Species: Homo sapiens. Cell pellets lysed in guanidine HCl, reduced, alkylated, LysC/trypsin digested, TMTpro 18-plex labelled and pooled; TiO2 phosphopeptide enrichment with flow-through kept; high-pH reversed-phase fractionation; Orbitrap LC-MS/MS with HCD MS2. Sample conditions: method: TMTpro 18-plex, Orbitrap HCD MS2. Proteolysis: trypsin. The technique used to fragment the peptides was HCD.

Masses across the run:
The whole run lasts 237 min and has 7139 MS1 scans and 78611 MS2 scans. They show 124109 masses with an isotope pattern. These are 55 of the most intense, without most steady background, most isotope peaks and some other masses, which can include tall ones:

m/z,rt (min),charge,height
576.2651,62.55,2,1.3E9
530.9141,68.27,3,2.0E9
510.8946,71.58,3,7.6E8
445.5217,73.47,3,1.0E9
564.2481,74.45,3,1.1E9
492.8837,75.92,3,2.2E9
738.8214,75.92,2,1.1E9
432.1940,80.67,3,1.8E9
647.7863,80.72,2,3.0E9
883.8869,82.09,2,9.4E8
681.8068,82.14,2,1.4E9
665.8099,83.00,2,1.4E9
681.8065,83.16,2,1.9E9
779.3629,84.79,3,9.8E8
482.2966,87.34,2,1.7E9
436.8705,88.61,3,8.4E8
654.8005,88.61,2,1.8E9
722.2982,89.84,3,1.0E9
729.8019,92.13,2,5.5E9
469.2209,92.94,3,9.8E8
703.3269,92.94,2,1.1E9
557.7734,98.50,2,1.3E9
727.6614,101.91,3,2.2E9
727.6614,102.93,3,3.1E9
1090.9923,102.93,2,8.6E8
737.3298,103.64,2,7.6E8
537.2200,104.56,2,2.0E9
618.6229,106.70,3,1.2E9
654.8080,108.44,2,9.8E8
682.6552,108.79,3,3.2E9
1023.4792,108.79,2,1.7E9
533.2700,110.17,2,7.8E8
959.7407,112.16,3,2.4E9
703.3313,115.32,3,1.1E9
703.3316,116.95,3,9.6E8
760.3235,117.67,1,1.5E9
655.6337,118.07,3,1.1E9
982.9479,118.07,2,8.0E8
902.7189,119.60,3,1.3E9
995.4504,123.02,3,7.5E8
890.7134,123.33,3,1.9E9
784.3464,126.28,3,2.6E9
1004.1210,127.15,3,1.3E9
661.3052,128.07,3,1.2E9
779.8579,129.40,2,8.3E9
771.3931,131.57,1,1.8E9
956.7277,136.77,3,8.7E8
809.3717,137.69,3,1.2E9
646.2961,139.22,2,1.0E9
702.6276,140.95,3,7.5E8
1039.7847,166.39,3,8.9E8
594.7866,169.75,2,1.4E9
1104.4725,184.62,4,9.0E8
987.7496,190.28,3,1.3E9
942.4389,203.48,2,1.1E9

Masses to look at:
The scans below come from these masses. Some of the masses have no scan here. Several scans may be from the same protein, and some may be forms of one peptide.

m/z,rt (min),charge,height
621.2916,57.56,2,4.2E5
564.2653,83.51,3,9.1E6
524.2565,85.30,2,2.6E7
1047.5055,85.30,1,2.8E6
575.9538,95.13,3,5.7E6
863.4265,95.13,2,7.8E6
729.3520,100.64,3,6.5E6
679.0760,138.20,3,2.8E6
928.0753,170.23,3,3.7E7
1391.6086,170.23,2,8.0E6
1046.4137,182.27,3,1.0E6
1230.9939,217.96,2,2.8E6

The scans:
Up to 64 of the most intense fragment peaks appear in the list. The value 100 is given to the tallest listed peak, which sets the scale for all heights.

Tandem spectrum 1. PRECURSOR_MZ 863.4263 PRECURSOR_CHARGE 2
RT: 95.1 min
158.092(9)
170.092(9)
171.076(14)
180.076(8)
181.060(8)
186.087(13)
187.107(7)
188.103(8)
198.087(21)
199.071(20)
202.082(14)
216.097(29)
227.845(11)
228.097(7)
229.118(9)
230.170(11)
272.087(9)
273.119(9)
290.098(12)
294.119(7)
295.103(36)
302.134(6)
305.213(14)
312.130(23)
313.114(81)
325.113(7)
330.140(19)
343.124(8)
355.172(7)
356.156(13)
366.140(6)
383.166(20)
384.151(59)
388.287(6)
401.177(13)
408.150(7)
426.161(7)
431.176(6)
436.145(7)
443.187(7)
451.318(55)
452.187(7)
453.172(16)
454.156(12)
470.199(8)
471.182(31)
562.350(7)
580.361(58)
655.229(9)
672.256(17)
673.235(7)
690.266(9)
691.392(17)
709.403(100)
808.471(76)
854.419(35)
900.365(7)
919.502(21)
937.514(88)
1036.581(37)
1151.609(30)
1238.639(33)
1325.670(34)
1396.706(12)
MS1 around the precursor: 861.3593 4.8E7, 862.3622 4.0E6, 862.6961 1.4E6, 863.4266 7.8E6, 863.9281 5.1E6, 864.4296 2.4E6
Matched peaks: 451.318 = y1, 580.361 = y2, 709.403 = y3, 808.471 = y4, 937.514 = y5, 1036.581 = y6, 1151.609 = y7, 1238.639 = y8, 1325.670 = y9, 1396.706 = y10, 216.097 = b2, 330.140 = b3, 401.177 = b4, 690.266 = b7, 562.350 = y2-H2O, 691.392 = y3-H2O, 919.502 = y5-H2O, 198.087 = b2-H2O, 199.071 = b2-NH3, 312.130 = b3-H2O, 313.114 = b3-NH3, 383.166 = b4-H2O, 384.151 = b4-NH3, 470.199 = b5-H2O, 471.182 = b5-NH3, 672.256 = b7-H2O, 673.235 = b7-NH3, 900.365 = b9-H2O, 188.103 = a2, 854.419 = p-H2O²⁺, 158.092 = int(NA-CO), 186.087 = int(NA), 202.082 = int(SN), 229.118 = int(VE), 272.087 = int(SSD-H2O), 273.119 = int(SNA), 290.098 = int(SSD), 302.134 = int(SDV), 431.176 = int(SDVE), 305.213 = cleaved tag
Rank 1: QSNASSDVEVEEK[TMTpro] (99%)
From: PC4 and SFRS1-interacting protein (PSIP1, O75475)

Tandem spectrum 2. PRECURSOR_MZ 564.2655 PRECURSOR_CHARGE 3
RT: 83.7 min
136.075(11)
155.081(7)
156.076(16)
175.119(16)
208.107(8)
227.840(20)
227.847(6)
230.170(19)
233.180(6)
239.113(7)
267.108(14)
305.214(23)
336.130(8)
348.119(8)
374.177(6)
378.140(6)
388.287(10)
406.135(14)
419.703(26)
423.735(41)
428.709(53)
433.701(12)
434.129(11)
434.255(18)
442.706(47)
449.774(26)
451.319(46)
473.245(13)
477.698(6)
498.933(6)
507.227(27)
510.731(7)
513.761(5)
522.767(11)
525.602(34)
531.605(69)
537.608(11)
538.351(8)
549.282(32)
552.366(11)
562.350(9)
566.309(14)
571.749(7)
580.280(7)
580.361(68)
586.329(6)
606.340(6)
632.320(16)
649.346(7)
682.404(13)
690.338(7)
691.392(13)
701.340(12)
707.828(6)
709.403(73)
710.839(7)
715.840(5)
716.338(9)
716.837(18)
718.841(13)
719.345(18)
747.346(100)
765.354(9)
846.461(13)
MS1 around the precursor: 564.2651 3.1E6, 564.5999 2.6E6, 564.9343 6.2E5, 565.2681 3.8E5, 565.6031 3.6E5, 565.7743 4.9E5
Matched peaks: 451.319 = y1, 580.361 = y2, 709.403 = y3, 846.461 = y4, 423.735 = y4²⁺, 571.749 = y6²⁺, 434.255 = b1, 549.282 = b2, 562.350 = y2-H2O, 691.392 = y3-H2O, 522.767 = y6-H3PO4²⁺, 580.280 = y7-H3PO4²⁺, 632.320 = b3-H3PO4, 747.346 = b4-H3PO4, 442.706 = b5-H3PO4²⁺, 507.227 = b6-H3PO4²⁺, 531.605 = p-H3PO4³⁺, 239.113 = int(HE-CO), 267.108 = int(HE), 305.214 = cleaved tag
Rank 1: [TMTpro]-EDT[Phospho]DHEEK[TMTpro] (99%)
From: PC4 and SFRS1-interacting protein (PSIP1, O75475)

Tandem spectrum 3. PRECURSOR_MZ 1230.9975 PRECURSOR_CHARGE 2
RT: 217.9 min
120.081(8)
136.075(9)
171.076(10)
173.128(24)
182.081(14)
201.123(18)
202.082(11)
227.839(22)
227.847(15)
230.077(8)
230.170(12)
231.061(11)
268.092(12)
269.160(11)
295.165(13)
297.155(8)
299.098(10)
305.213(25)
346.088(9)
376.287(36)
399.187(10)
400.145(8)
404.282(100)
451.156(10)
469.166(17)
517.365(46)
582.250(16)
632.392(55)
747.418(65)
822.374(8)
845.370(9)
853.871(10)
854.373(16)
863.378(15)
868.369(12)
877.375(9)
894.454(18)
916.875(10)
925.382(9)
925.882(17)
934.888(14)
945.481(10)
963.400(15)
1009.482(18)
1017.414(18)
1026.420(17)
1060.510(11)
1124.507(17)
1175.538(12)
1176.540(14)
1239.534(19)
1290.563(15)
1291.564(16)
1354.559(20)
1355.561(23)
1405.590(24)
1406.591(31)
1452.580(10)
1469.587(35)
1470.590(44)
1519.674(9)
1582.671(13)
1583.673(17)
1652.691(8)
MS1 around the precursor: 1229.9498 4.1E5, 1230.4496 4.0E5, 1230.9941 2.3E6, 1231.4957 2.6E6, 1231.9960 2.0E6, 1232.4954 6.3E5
Matched peaks: 182.081 = y1, 295.165 = y2, 404.282 = b1, 517.365 = b2, 632.392 = b3, 747.418 = b4, 894.454 = b5, 1009.482 = b6, 1124.507 = b7, 1239.534 = b8, 1354.559 = b9, 1469.587 = b10, 1582.671 = b11, 945.481 = b6-CH4SO, 1060.510 = b7-CH4SO, 1175.538 = b8-CH4SO, 1290.563 = b9-CH4SO, 1405.590 = b10-CH4SO, 376.287 = a1, 173.128 = int(LS-CO), 201.123 = int(LS), 202.082 = int(GGS), 230.077 = int(DGG), 231.061 = int(DD), 346.088 = int(DDD), 136.075 = Imm-Y, 305.213 = cleaved tag, 1176.540 = b8-CH4SO iso1, 1291.564 = b9-CH4SO iso1, 1355.561 = b9 iso1, 1406.591 = b10-CH4SO iso1, 1470.590 = b10 iso1, 1583.673 = b11 iso1
Rank 1: [TMTpro]-VLDDM[Oxidation]DDDDDLST[Phospho]DGGSLY (35%); alternatively [TMTpro]-VLDDM[Oxidation]DDDDDLS[Phospho]TDGGSLY (35%); alternatively [TMTpro]-VLDDM[Oxidation]DDDDDLSTDGGS[Phospho]LY (25%)
Positional isomers that this scan does not fully resolve.
From: Cingulin-like protein 1 (CGNL1, Q0VF96)

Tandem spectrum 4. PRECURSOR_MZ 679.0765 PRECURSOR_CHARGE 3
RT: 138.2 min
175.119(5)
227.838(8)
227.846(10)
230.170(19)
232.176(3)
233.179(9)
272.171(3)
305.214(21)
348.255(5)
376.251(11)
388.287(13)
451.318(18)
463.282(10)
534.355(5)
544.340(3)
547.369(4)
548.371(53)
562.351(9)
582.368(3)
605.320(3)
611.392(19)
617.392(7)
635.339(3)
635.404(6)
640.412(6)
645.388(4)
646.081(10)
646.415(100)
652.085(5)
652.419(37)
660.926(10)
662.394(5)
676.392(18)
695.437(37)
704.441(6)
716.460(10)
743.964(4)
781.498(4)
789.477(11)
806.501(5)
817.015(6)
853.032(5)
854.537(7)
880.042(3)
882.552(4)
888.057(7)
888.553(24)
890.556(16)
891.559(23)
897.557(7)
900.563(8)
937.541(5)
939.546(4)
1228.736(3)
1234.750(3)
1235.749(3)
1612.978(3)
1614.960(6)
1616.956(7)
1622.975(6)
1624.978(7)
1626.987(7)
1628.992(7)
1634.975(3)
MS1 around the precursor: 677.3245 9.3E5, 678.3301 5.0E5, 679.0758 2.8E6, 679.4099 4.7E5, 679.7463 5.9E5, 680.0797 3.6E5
Matched peaks: 451.318 = y1, 548.371 = y2, 376.251 = b1, 463.282 = b2, 562.351 = b3, 676.392 = b4, 789.477 = b5, 611.392 = b6²⁺, 660.926 = b7²⁺, 617.392 = y3-H3PO4, 716.460 = y4-H3PO4, 1228.736 = y5-H2O, 781.498 = y9-H3PO4²⁺, 544.340 = b3-H2O, 652.419 = b7-NH3²⁺, 695.437 = b8-H3PO4²⁺, 743.964 = b9-H3PO4²⁺, 348.255 = a1, 534.355 = a3, 646.415 = p-H3PO4³⁺, 305.214 = cleaved tag
Rank 1: [TMTpro]-ASVNLK[TMTpro]VS[Phospho]PK[TMTpro] (99%)
From: PC4 and SFRS1-interacting protein (PSIP1, O75475)

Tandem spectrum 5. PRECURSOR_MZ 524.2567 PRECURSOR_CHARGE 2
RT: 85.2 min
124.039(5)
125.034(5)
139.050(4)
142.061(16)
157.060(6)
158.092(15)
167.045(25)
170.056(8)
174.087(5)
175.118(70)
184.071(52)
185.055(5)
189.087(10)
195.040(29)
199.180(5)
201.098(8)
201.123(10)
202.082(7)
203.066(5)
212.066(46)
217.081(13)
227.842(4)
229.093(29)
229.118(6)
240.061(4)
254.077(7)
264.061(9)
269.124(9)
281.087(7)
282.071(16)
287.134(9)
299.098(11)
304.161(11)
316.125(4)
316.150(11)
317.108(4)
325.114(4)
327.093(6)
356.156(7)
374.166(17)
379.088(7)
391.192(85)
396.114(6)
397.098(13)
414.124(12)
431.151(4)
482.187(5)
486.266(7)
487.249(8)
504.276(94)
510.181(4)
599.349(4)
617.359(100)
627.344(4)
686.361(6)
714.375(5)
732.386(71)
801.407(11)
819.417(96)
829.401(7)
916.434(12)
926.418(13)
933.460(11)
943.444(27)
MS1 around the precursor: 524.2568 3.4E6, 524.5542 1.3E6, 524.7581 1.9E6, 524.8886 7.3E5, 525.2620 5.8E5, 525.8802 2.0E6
Matched peaks: 175.118 = y1, 304.161 = y2, 391.192 = y3, 504.276 = y4, 617.359 = y5, 732.386 = y6, 819.417 = y7, 933.460 = y8, 229.093 = b2, 316.125 = b3, 431.151 = b4, 158.092 = y1-NH3, 287.134 = y2-NH3, 374.166 = y3-NH3, 486.266 = y4-H2O, 487.249 = y4-NH3, 599.349 = y5-H2O, 714.375 = y6-H2O, 801.407 = y7-H2O, 916.434 = y8-NH3, 212.066 = b2-NH3, 299.098 = b3-NH3, 414.124 = b4-NH3, 201.098 = a2, 174.087 = int(NS-CO), 184.071 = int(NS-H2O), 185.055 = int(SD-H2O), 189.087 = int(SE-CO), 201.123 = int(LS), 202.082 = int(NS), 203.066 = int(SD), 217.081 = int(SE), 229.118 = int(DL), 316.150 = int(SDL), 317.108 = int(NSD)
Rank 1: NNSDLLSER (99%)
From: Cingulin-like protein 1 (CGNL1, Q0VF96)

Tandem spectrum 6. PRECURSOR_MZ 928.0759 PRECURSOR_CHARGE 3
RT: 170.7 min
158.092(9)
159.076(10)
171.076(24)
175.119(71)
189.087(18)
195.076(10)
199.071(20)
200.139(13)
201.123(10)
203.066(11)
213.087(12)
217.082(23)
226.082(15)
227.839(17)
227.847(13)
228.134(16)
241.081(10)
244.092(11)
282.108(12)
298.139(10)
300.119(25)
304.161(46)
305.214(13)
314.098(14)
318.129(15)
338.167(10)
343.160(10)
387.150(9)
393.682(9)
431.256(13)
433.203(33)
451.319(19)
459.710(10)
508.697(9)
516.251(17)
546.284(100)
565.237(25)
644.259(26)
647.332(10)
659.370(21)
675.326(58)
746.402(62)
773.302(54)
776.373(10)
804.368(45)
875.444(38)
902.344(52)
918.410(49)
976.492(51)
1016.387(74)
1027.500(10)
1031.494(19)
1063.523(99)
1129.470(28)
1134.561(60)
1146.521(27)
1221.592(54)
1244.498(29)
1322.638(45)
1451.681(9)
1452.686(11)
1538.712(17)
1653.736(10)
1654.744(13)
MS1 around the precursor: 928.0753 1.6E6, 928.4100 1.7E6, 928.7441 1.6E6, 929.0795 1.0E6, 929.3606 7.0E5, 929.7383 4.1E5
Matched peaks: 175.119 = y1, 304.161 = y2, 433.203 = y3, 546.284 = y4, 659.370 = y5, 746.402 = y6, 875.444 = y7, 976.492 = y8, 1063.523 = y9, 1134.561 = y10, 1221.592 = y11, 1322.638 = y12, 1451.681 = y13, 1538.712 = y14, 1653.736 = y15, 644.259 = b3, 773.302 = b4, 902.344 = b5, 1016.387 = b6, 1129.470 = b7, 1244.498 = b8, 158.092 = y1-NH3, 431.256 = b2-H3PO4, 675.326 = b4-H3PO4, 804.368 = b5-H3PO4, 918.410 = b6-H3PO4, 1031.494 = b7-H3PO4, 1146.521 = b8-H3PO4, 159.076 = int(SA), 171.076 = int(TS-H2O), 189.087 = int(TS), 199.071 = int(SE-H2O), 200.139 = int(NL-CO), 201.123 = int(SL), 203.066 = int(DS), 217.082 = int(SE), 226.082 = int(EN-H2O), 228.134 = int(NL), 244.092 = int(EN), 300.119 = int(SET-H2O), 318.129 = int(SET), 343.160 = int(NLD), 305.214 = cleaved tag, 1452.686 = y13 iso1, 1654.744 = y15 iso1
Rank 1: [TMTpro]-GS[Phospho]DEENLDSETSASTESLLEER (99%)
From: Unconventional myosin-IXb (MYO9B, Q13459)

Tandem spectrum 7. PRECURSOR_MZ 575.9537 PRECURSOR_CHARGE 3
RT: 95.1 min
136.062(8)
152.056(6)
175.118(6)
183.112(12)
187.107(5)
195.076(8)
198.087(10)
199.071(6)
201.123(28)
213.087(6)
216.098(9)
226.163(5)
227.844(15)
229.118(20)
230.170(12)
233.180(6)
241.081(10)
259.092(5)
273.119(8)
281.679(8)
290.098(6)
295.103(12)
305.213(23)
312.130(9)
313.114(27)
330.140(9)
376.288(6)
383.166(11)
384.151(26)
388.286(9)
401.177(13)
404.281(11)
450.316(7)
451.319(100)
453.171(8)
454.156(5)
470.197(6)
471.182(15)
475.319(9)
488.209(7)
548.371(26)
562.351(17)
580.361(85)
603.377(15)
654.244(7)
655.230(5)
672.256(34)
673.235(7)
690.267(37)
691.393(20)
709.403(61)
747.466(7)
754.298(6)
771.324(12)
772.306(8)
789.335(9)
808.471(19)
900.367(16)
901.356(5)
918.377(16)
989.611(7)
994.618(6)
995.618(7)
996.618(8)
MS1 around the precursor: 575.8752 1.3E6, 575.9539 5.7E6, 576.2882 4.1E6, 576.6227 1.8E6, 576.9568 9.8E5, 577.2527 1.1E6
The same neutral mass as scan 1, in a different charge state and at about the same time. The peaks in common include scan 1's b2, b3, b4, b7, y1, y2, y3 and y4.
Matched peaks: 451.319 = y1, 226.163 = y1²⁺, 580.361 = y2, 709.403 = y3, 808.471 = y4, 216.098 = b2, 330.140 = b3, 401.177 = b4, 488.209 = b5, 690.267 = b7, 789.335 = b8, 918.377 = b9, 562.351 = y2-H2O, 281.679 = y2-H2O²⁺, 691.393 = y3-H2O, 198.087 = b2-H2O, 199.071 = b2-NH3, 312.130 = b3-H2O, 313.114 = b3-NH3, 383.166 = b4-H2O, 384.151 = b4-NH3, 470.197 = b5-H2O, 471.182 = b5-NH3, 672.256 = b7-H2O, 673.235 = b7-NH3, 771.324 = b8-H2O, 772.306 = b8-NH3, 900.367 = b9-H2O, 901.356 = b9-NH3, 201.123 = int(VE-CO), 229.118 = int(VE), 241.081 = int(EE-H2O), 259.092 = int(EE), 273.119 = int(SNA), 290.098 = int(SSD), 305.213 = cleaved tag
Rank 1: QSNASSDVEVEEK[TMTpro] (99%)
From: PC4 and SFRS1-interacting protein (PSIP1, O75475)

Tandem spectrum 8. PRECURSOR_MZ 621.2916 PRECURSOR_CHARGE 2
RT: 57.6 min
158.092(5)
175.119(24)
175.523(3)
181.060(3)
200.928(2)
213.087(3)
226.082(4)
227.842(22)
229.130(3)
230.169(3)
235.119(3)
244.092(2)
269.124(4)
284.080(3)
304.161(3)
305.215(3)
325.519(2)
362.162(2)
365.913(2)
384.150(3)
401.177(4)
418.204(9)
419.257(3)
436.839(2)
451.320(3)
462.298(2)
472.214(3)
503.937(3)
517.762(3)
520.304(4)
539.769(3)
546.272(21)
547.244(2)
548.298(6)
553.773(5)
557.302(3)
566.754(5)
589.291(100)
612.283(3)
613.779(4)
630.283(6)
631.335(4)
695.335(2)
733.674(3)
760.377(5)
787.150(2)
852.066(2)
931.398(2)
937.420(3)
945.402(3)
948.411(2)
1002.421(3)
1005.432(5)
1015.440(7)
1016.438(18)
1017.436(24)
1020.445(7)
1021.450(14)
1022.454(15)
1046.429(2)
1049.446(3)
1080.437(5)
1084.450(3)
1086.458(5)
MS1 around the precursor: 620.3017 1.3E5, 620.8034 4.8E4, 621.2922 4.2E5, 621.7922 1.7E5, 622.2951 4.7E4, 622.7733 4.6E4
Matched peaks: 175.119 = y1, 304.161 = y2, 418.204 = y3, 547.244 = y4, 419.257 = b1, 548.298 = b2, 695.335 = b3, 158.092 = y1-NH3, 401.177 = y3-NH3, 630.283 = y5-CH4SO, 631.335 = b3-CH4SO, 760.377 = b4-CH4SO, 1049.446 = b6-H2O, 520.304 = a2, 589.291 = p-CH4SO²⁺, 612.283 = p-H2O²⁺, 305.215 = cleaved tag
Rank 1: [TMTpro]-NEM[Oxidation]ENER (90%)
From: Cingulin-like protein 1 (CGNL1, Q0VF96)

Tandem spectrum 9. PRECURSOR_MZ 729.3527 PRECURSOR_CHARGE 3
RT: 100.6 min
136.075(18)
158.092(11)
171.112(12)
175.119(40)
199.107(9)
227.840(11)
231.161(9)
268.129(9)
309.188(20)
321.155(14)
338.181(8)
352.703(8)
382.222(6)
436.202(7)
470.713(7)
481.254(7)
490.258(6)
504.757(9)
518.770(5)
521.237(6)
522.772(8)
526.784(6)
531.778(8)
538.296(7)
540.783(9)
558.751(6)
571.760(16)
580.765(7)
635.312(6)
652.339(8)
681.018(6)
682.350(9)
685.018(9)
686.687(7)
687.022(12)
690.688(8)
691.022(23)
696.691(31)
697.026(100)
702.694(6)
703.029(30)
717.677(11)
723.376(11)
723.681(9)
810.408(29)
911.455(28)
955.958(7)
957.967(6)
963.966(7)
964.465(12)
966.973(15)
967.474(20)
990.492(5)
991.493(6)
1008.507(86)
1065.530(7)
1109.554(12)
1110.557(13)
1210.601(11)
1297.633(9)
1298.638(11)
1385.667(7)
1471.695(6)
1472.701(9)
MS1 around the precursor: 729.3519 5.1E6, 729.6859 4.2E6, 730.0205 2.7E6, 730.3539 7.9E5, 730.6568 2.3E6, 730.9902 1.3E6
Matched peaks: 175.119 = y1, 338.181 = y2, 538.296 = y4, 652.339 = y5, 723.376 = y6, 810.408 = y7, 911.455 = y8, 1008.507 = y9, 504.757 = y9²⁺, 1109.554 = y10, 1210.601 = y11, 1297.633 = y12, 1471.695 = y14, 231.161 = b1²⁺, 158.092 = y1-NH3, 321.155 = y2-NH3, 635.312 = y5-NH3, 990.492 = y9-H2O, 309.188 = b3-H3PO4²⁺, 352.703 = b4-H3PO4²⁺, 436.202 = b5-H2O²⁺, 490.258 = b7-H3PO4²⁺, 540.783 = b8-H3PO4²⁺, 580.765 = b8-H2O²⁺, 696.691 = p-H3PO4³⁺, 171.112 = int(TP-CO), 199.107 = int(TP), 136.075 = Imm-Y, 991.493 = y9-H2O iso1, 1110.557 = y10 iso1, 1298.638 = y12 iso1, 1472.701 = y14 iso1
Rank 1: [TMTpro]-RSS[Phospho]SSSTTPTSANSLYR (75%); alternatively [TMTpro]-RS[Phospho]SSSSTTPTSANSLYR (25%)
Positional isomers that this scan does not fully resolve.
From: Cingulin-like protein 1 (CGNL1, Q0VF96)

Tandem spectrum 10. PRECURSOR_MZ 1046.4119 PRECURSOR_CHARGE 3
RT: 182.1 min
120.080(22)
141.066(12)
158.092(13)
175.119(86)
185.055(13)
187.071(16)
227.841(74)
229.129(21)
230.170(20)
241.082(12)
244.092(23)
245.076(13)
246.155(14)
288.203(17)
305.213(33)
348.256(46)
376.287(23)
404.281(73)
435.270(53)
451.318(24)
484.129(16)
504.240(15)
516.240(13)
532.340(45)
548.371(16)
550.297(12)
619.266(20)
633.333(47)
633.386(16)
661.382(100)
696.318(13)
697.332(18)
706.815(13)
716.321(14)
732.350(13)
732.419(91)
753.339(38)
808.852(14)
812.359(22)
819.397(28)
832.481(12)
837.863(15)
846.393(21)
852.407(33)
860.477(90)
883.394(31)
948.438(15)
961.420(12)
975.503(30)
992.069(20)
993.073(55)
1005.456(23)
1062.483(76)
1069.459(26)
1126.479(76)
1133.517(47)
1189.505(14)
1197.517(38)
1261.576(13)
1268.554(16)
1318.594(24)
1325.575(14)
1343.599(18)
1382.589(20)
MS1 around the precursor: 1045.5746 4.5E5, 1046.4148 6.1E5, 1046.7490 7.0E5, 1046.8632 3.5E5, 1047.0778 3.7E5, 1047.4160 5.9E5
Matched peaks: 175.119 = y1, 288.203 = y2, 435.270 = y3, 550.297 = y4, 697.332 = y5, 812.359 = y6, 883.394 = y7, 1069.459 = y9, 1126.479 = y10, 1197.517 = y11, 1268.554 = y12, 1325.575 = y13, 1382.589 = y14, 404.281 = b1, 532.340 = b2, 661.382 = b3, 732.419 = b4, 860.477 = b5, 975.503 = b6, 158.092 = y1-NH3, 633.333 = y5-CH4SO, 819.397 = y7-CH4SO, 948.438 = y8-CH4SO, 1005.456 = y9-CH4SO, 1062.483 = y10-CH4SO, 1133.517 = y11-CH4SO, 1261.576 = y13-CH4SO, 1318.594 = y14-CH4SO, 376.287 = a1, 633.386 = a3, 832.481 = a5, 187.071 = int(EG), 244.092 = int(QD), 120.080 = Imm-F, 305.213 = cleaved tag
Rank 1: [TMTpro]-VQEAQDS[Phospho]DS[Phospho]DSEGGAAGGEADM[Oxidation]DFLR (45%); alternatively [TMTpro]-VQEAQDS[Phospho]DSDS[Phospho]EGGAAGGEADM[Oxidation]DFLR (40%); alternatively [TMTpro]-VQEAQDSDS[Phospho]DS[Phospho]EGGAAGGEADM[Oxidation]DFLR (15%)
Positional isomers that this scan does not fully resolve.
From: NAD-dependent protein deacetylase sirtuin-2 (SIRT2, Q8IXJ6)

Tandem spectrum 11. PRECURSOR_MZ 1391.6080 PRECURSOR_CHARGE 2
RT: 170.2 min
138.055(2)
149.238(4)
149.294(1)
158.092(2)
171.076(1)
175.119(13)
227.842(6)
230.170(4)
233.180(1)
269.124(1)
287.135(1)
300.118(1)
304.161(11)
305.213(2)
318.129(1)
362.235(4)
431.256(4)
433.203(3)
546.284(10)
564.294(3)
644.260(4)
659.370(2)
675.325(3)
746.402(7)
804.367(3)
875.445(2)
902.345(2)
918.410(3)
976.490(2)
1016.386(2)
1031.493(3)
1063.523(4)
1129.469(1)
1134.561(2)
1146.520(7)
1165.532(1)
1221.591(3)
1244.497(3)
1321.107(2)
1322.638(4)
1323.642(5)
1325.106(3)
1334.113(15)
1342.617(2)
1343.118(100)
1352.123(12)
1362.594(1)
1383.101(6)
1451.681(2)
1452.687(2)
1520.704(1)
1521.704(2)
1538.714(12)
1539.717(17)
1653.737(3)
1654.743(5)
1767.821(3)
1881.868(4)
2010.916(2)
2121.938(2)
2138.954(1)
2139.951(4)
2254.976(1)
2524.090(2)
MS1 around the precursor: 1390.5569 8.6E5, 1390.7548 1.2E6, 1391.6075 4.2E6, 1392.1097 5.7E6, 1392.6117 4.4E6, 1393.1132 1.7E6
Same neutral mass as scan 6, at another charge. Recurring here: scan 6's y8, y9, y10, y11, y12, y13, y14 and y15.
Matched peaks: 175.119 = y1, 304.161 = y2, 433.203 = y3, 546.284 = y4, 659.370 = y5, 746.402 = y6, 875.445 = y7, 976.490 = y8, 1063.523 = y9, 1134.561 = y10, 1221.591 = y11, 1322.638 = y12, 1451.681 = y13, 1538.714 = y14, 1653.737 = y15, 2138.954 = y19, 362.235 = b1, 644.260 = b3, 902.345 = b5, 1016.386 = b6, 1129.469 = b7, 1244.497 = b8, 158.092 = y1-NH3, 287.135 = y2-NH3, 1520.704 = y14-H2O, 2121.938 = y19-NH3, 431.256 = b2-H3PO4, 675.325 = b4-H3PO4, 804.367 = b5-H3PO4, 918.410 = b6-H3PO4, 1031.493 = b7-H3PO4, 1146.520 = b8-H3PO4, 1362.594 = b10-H3PO4, 1342.617 = p-H3PO4²⁺, 1383.101 = p-NH3²⁺, 300.118 = int(SET-H2O), 318.129 = int(SET), 305.213 = cleaved tag, 1323.642 = y12 iso1, 1452.687 = y13 iso1, 1539.717 = y14 iso1, 1654.743 = y15 iso1
Rank 1: [TMTpro]-GS[Phospho]DEENLDSETSASTESLLEER (99%)
From: Unconventional myosin-IXb (MYO9B, Q13459)

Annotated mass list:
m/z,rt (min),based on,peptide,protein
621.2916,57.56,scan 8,[TMTpro]-NEM[Oxidation]ENER,CGNL1
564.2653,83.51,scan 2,[TMTpro]-EDT[Phospho]DHEEK[TMTpro],PSIP1
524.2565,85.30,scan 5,NNSDLLSER,CGNL1
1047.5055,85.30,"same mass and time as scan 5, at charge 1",NNSDLLSER,CGNL1
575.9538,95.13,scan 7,QSNASSDVEVEEK[TMTpro],PSIP1
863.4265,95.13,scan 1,QSNASSDVEVEEK[TMTpro],PSIP1
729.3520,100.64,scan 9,[TMTpro]-RSS[Phospho]SSSTTPTSANSLYR (site uncertain),CGNL1
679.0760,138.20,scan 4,[TMTpro]-ASVNLK[TMTpro]VS[Phospho]PK[TMTpro],PSIP1
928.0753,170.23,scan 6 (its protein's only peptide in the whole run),[TMTpro]-GS[Phospho]DEENLDSETSASTESLLEER,MYO9B (rests on one peptide)
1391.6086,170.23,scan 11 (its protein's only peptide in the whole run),[TMTpro]-GS[Phospho]DEENLDSETSASTESLLEER,MYO9B (rests on one peptide)
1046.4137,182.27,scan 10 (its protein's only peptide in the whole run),[TMTpro]-VQEAQDS[Phospho]DS[Phospho]DSEGGAAGGEADM[Oxidation]DFLR (site uncertain),SIRT2 (rests on one peptide)
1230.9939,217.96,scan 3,[TMTpro]-VLDDM[Oxidation]DDDDDLST[Phospho]DGGSLY (site uncertain),CGNL1

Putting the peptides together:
- Scans 1, 2, 4 and 7: 3 peptides of PC4 and SFRS1-interacting protein (PSIP1, O75475). These scans cover residues 101-113, 120-127 and 170-179 of its 530 residues.
- Scans 3, 5, 8 and 9: 4 peptides of Cingulin-like protein 1 (CGNL1, Q0VF96). These scans cover residues 295-311, 937-943, 1082-1090 and 1266-1284 of its 1302 residues.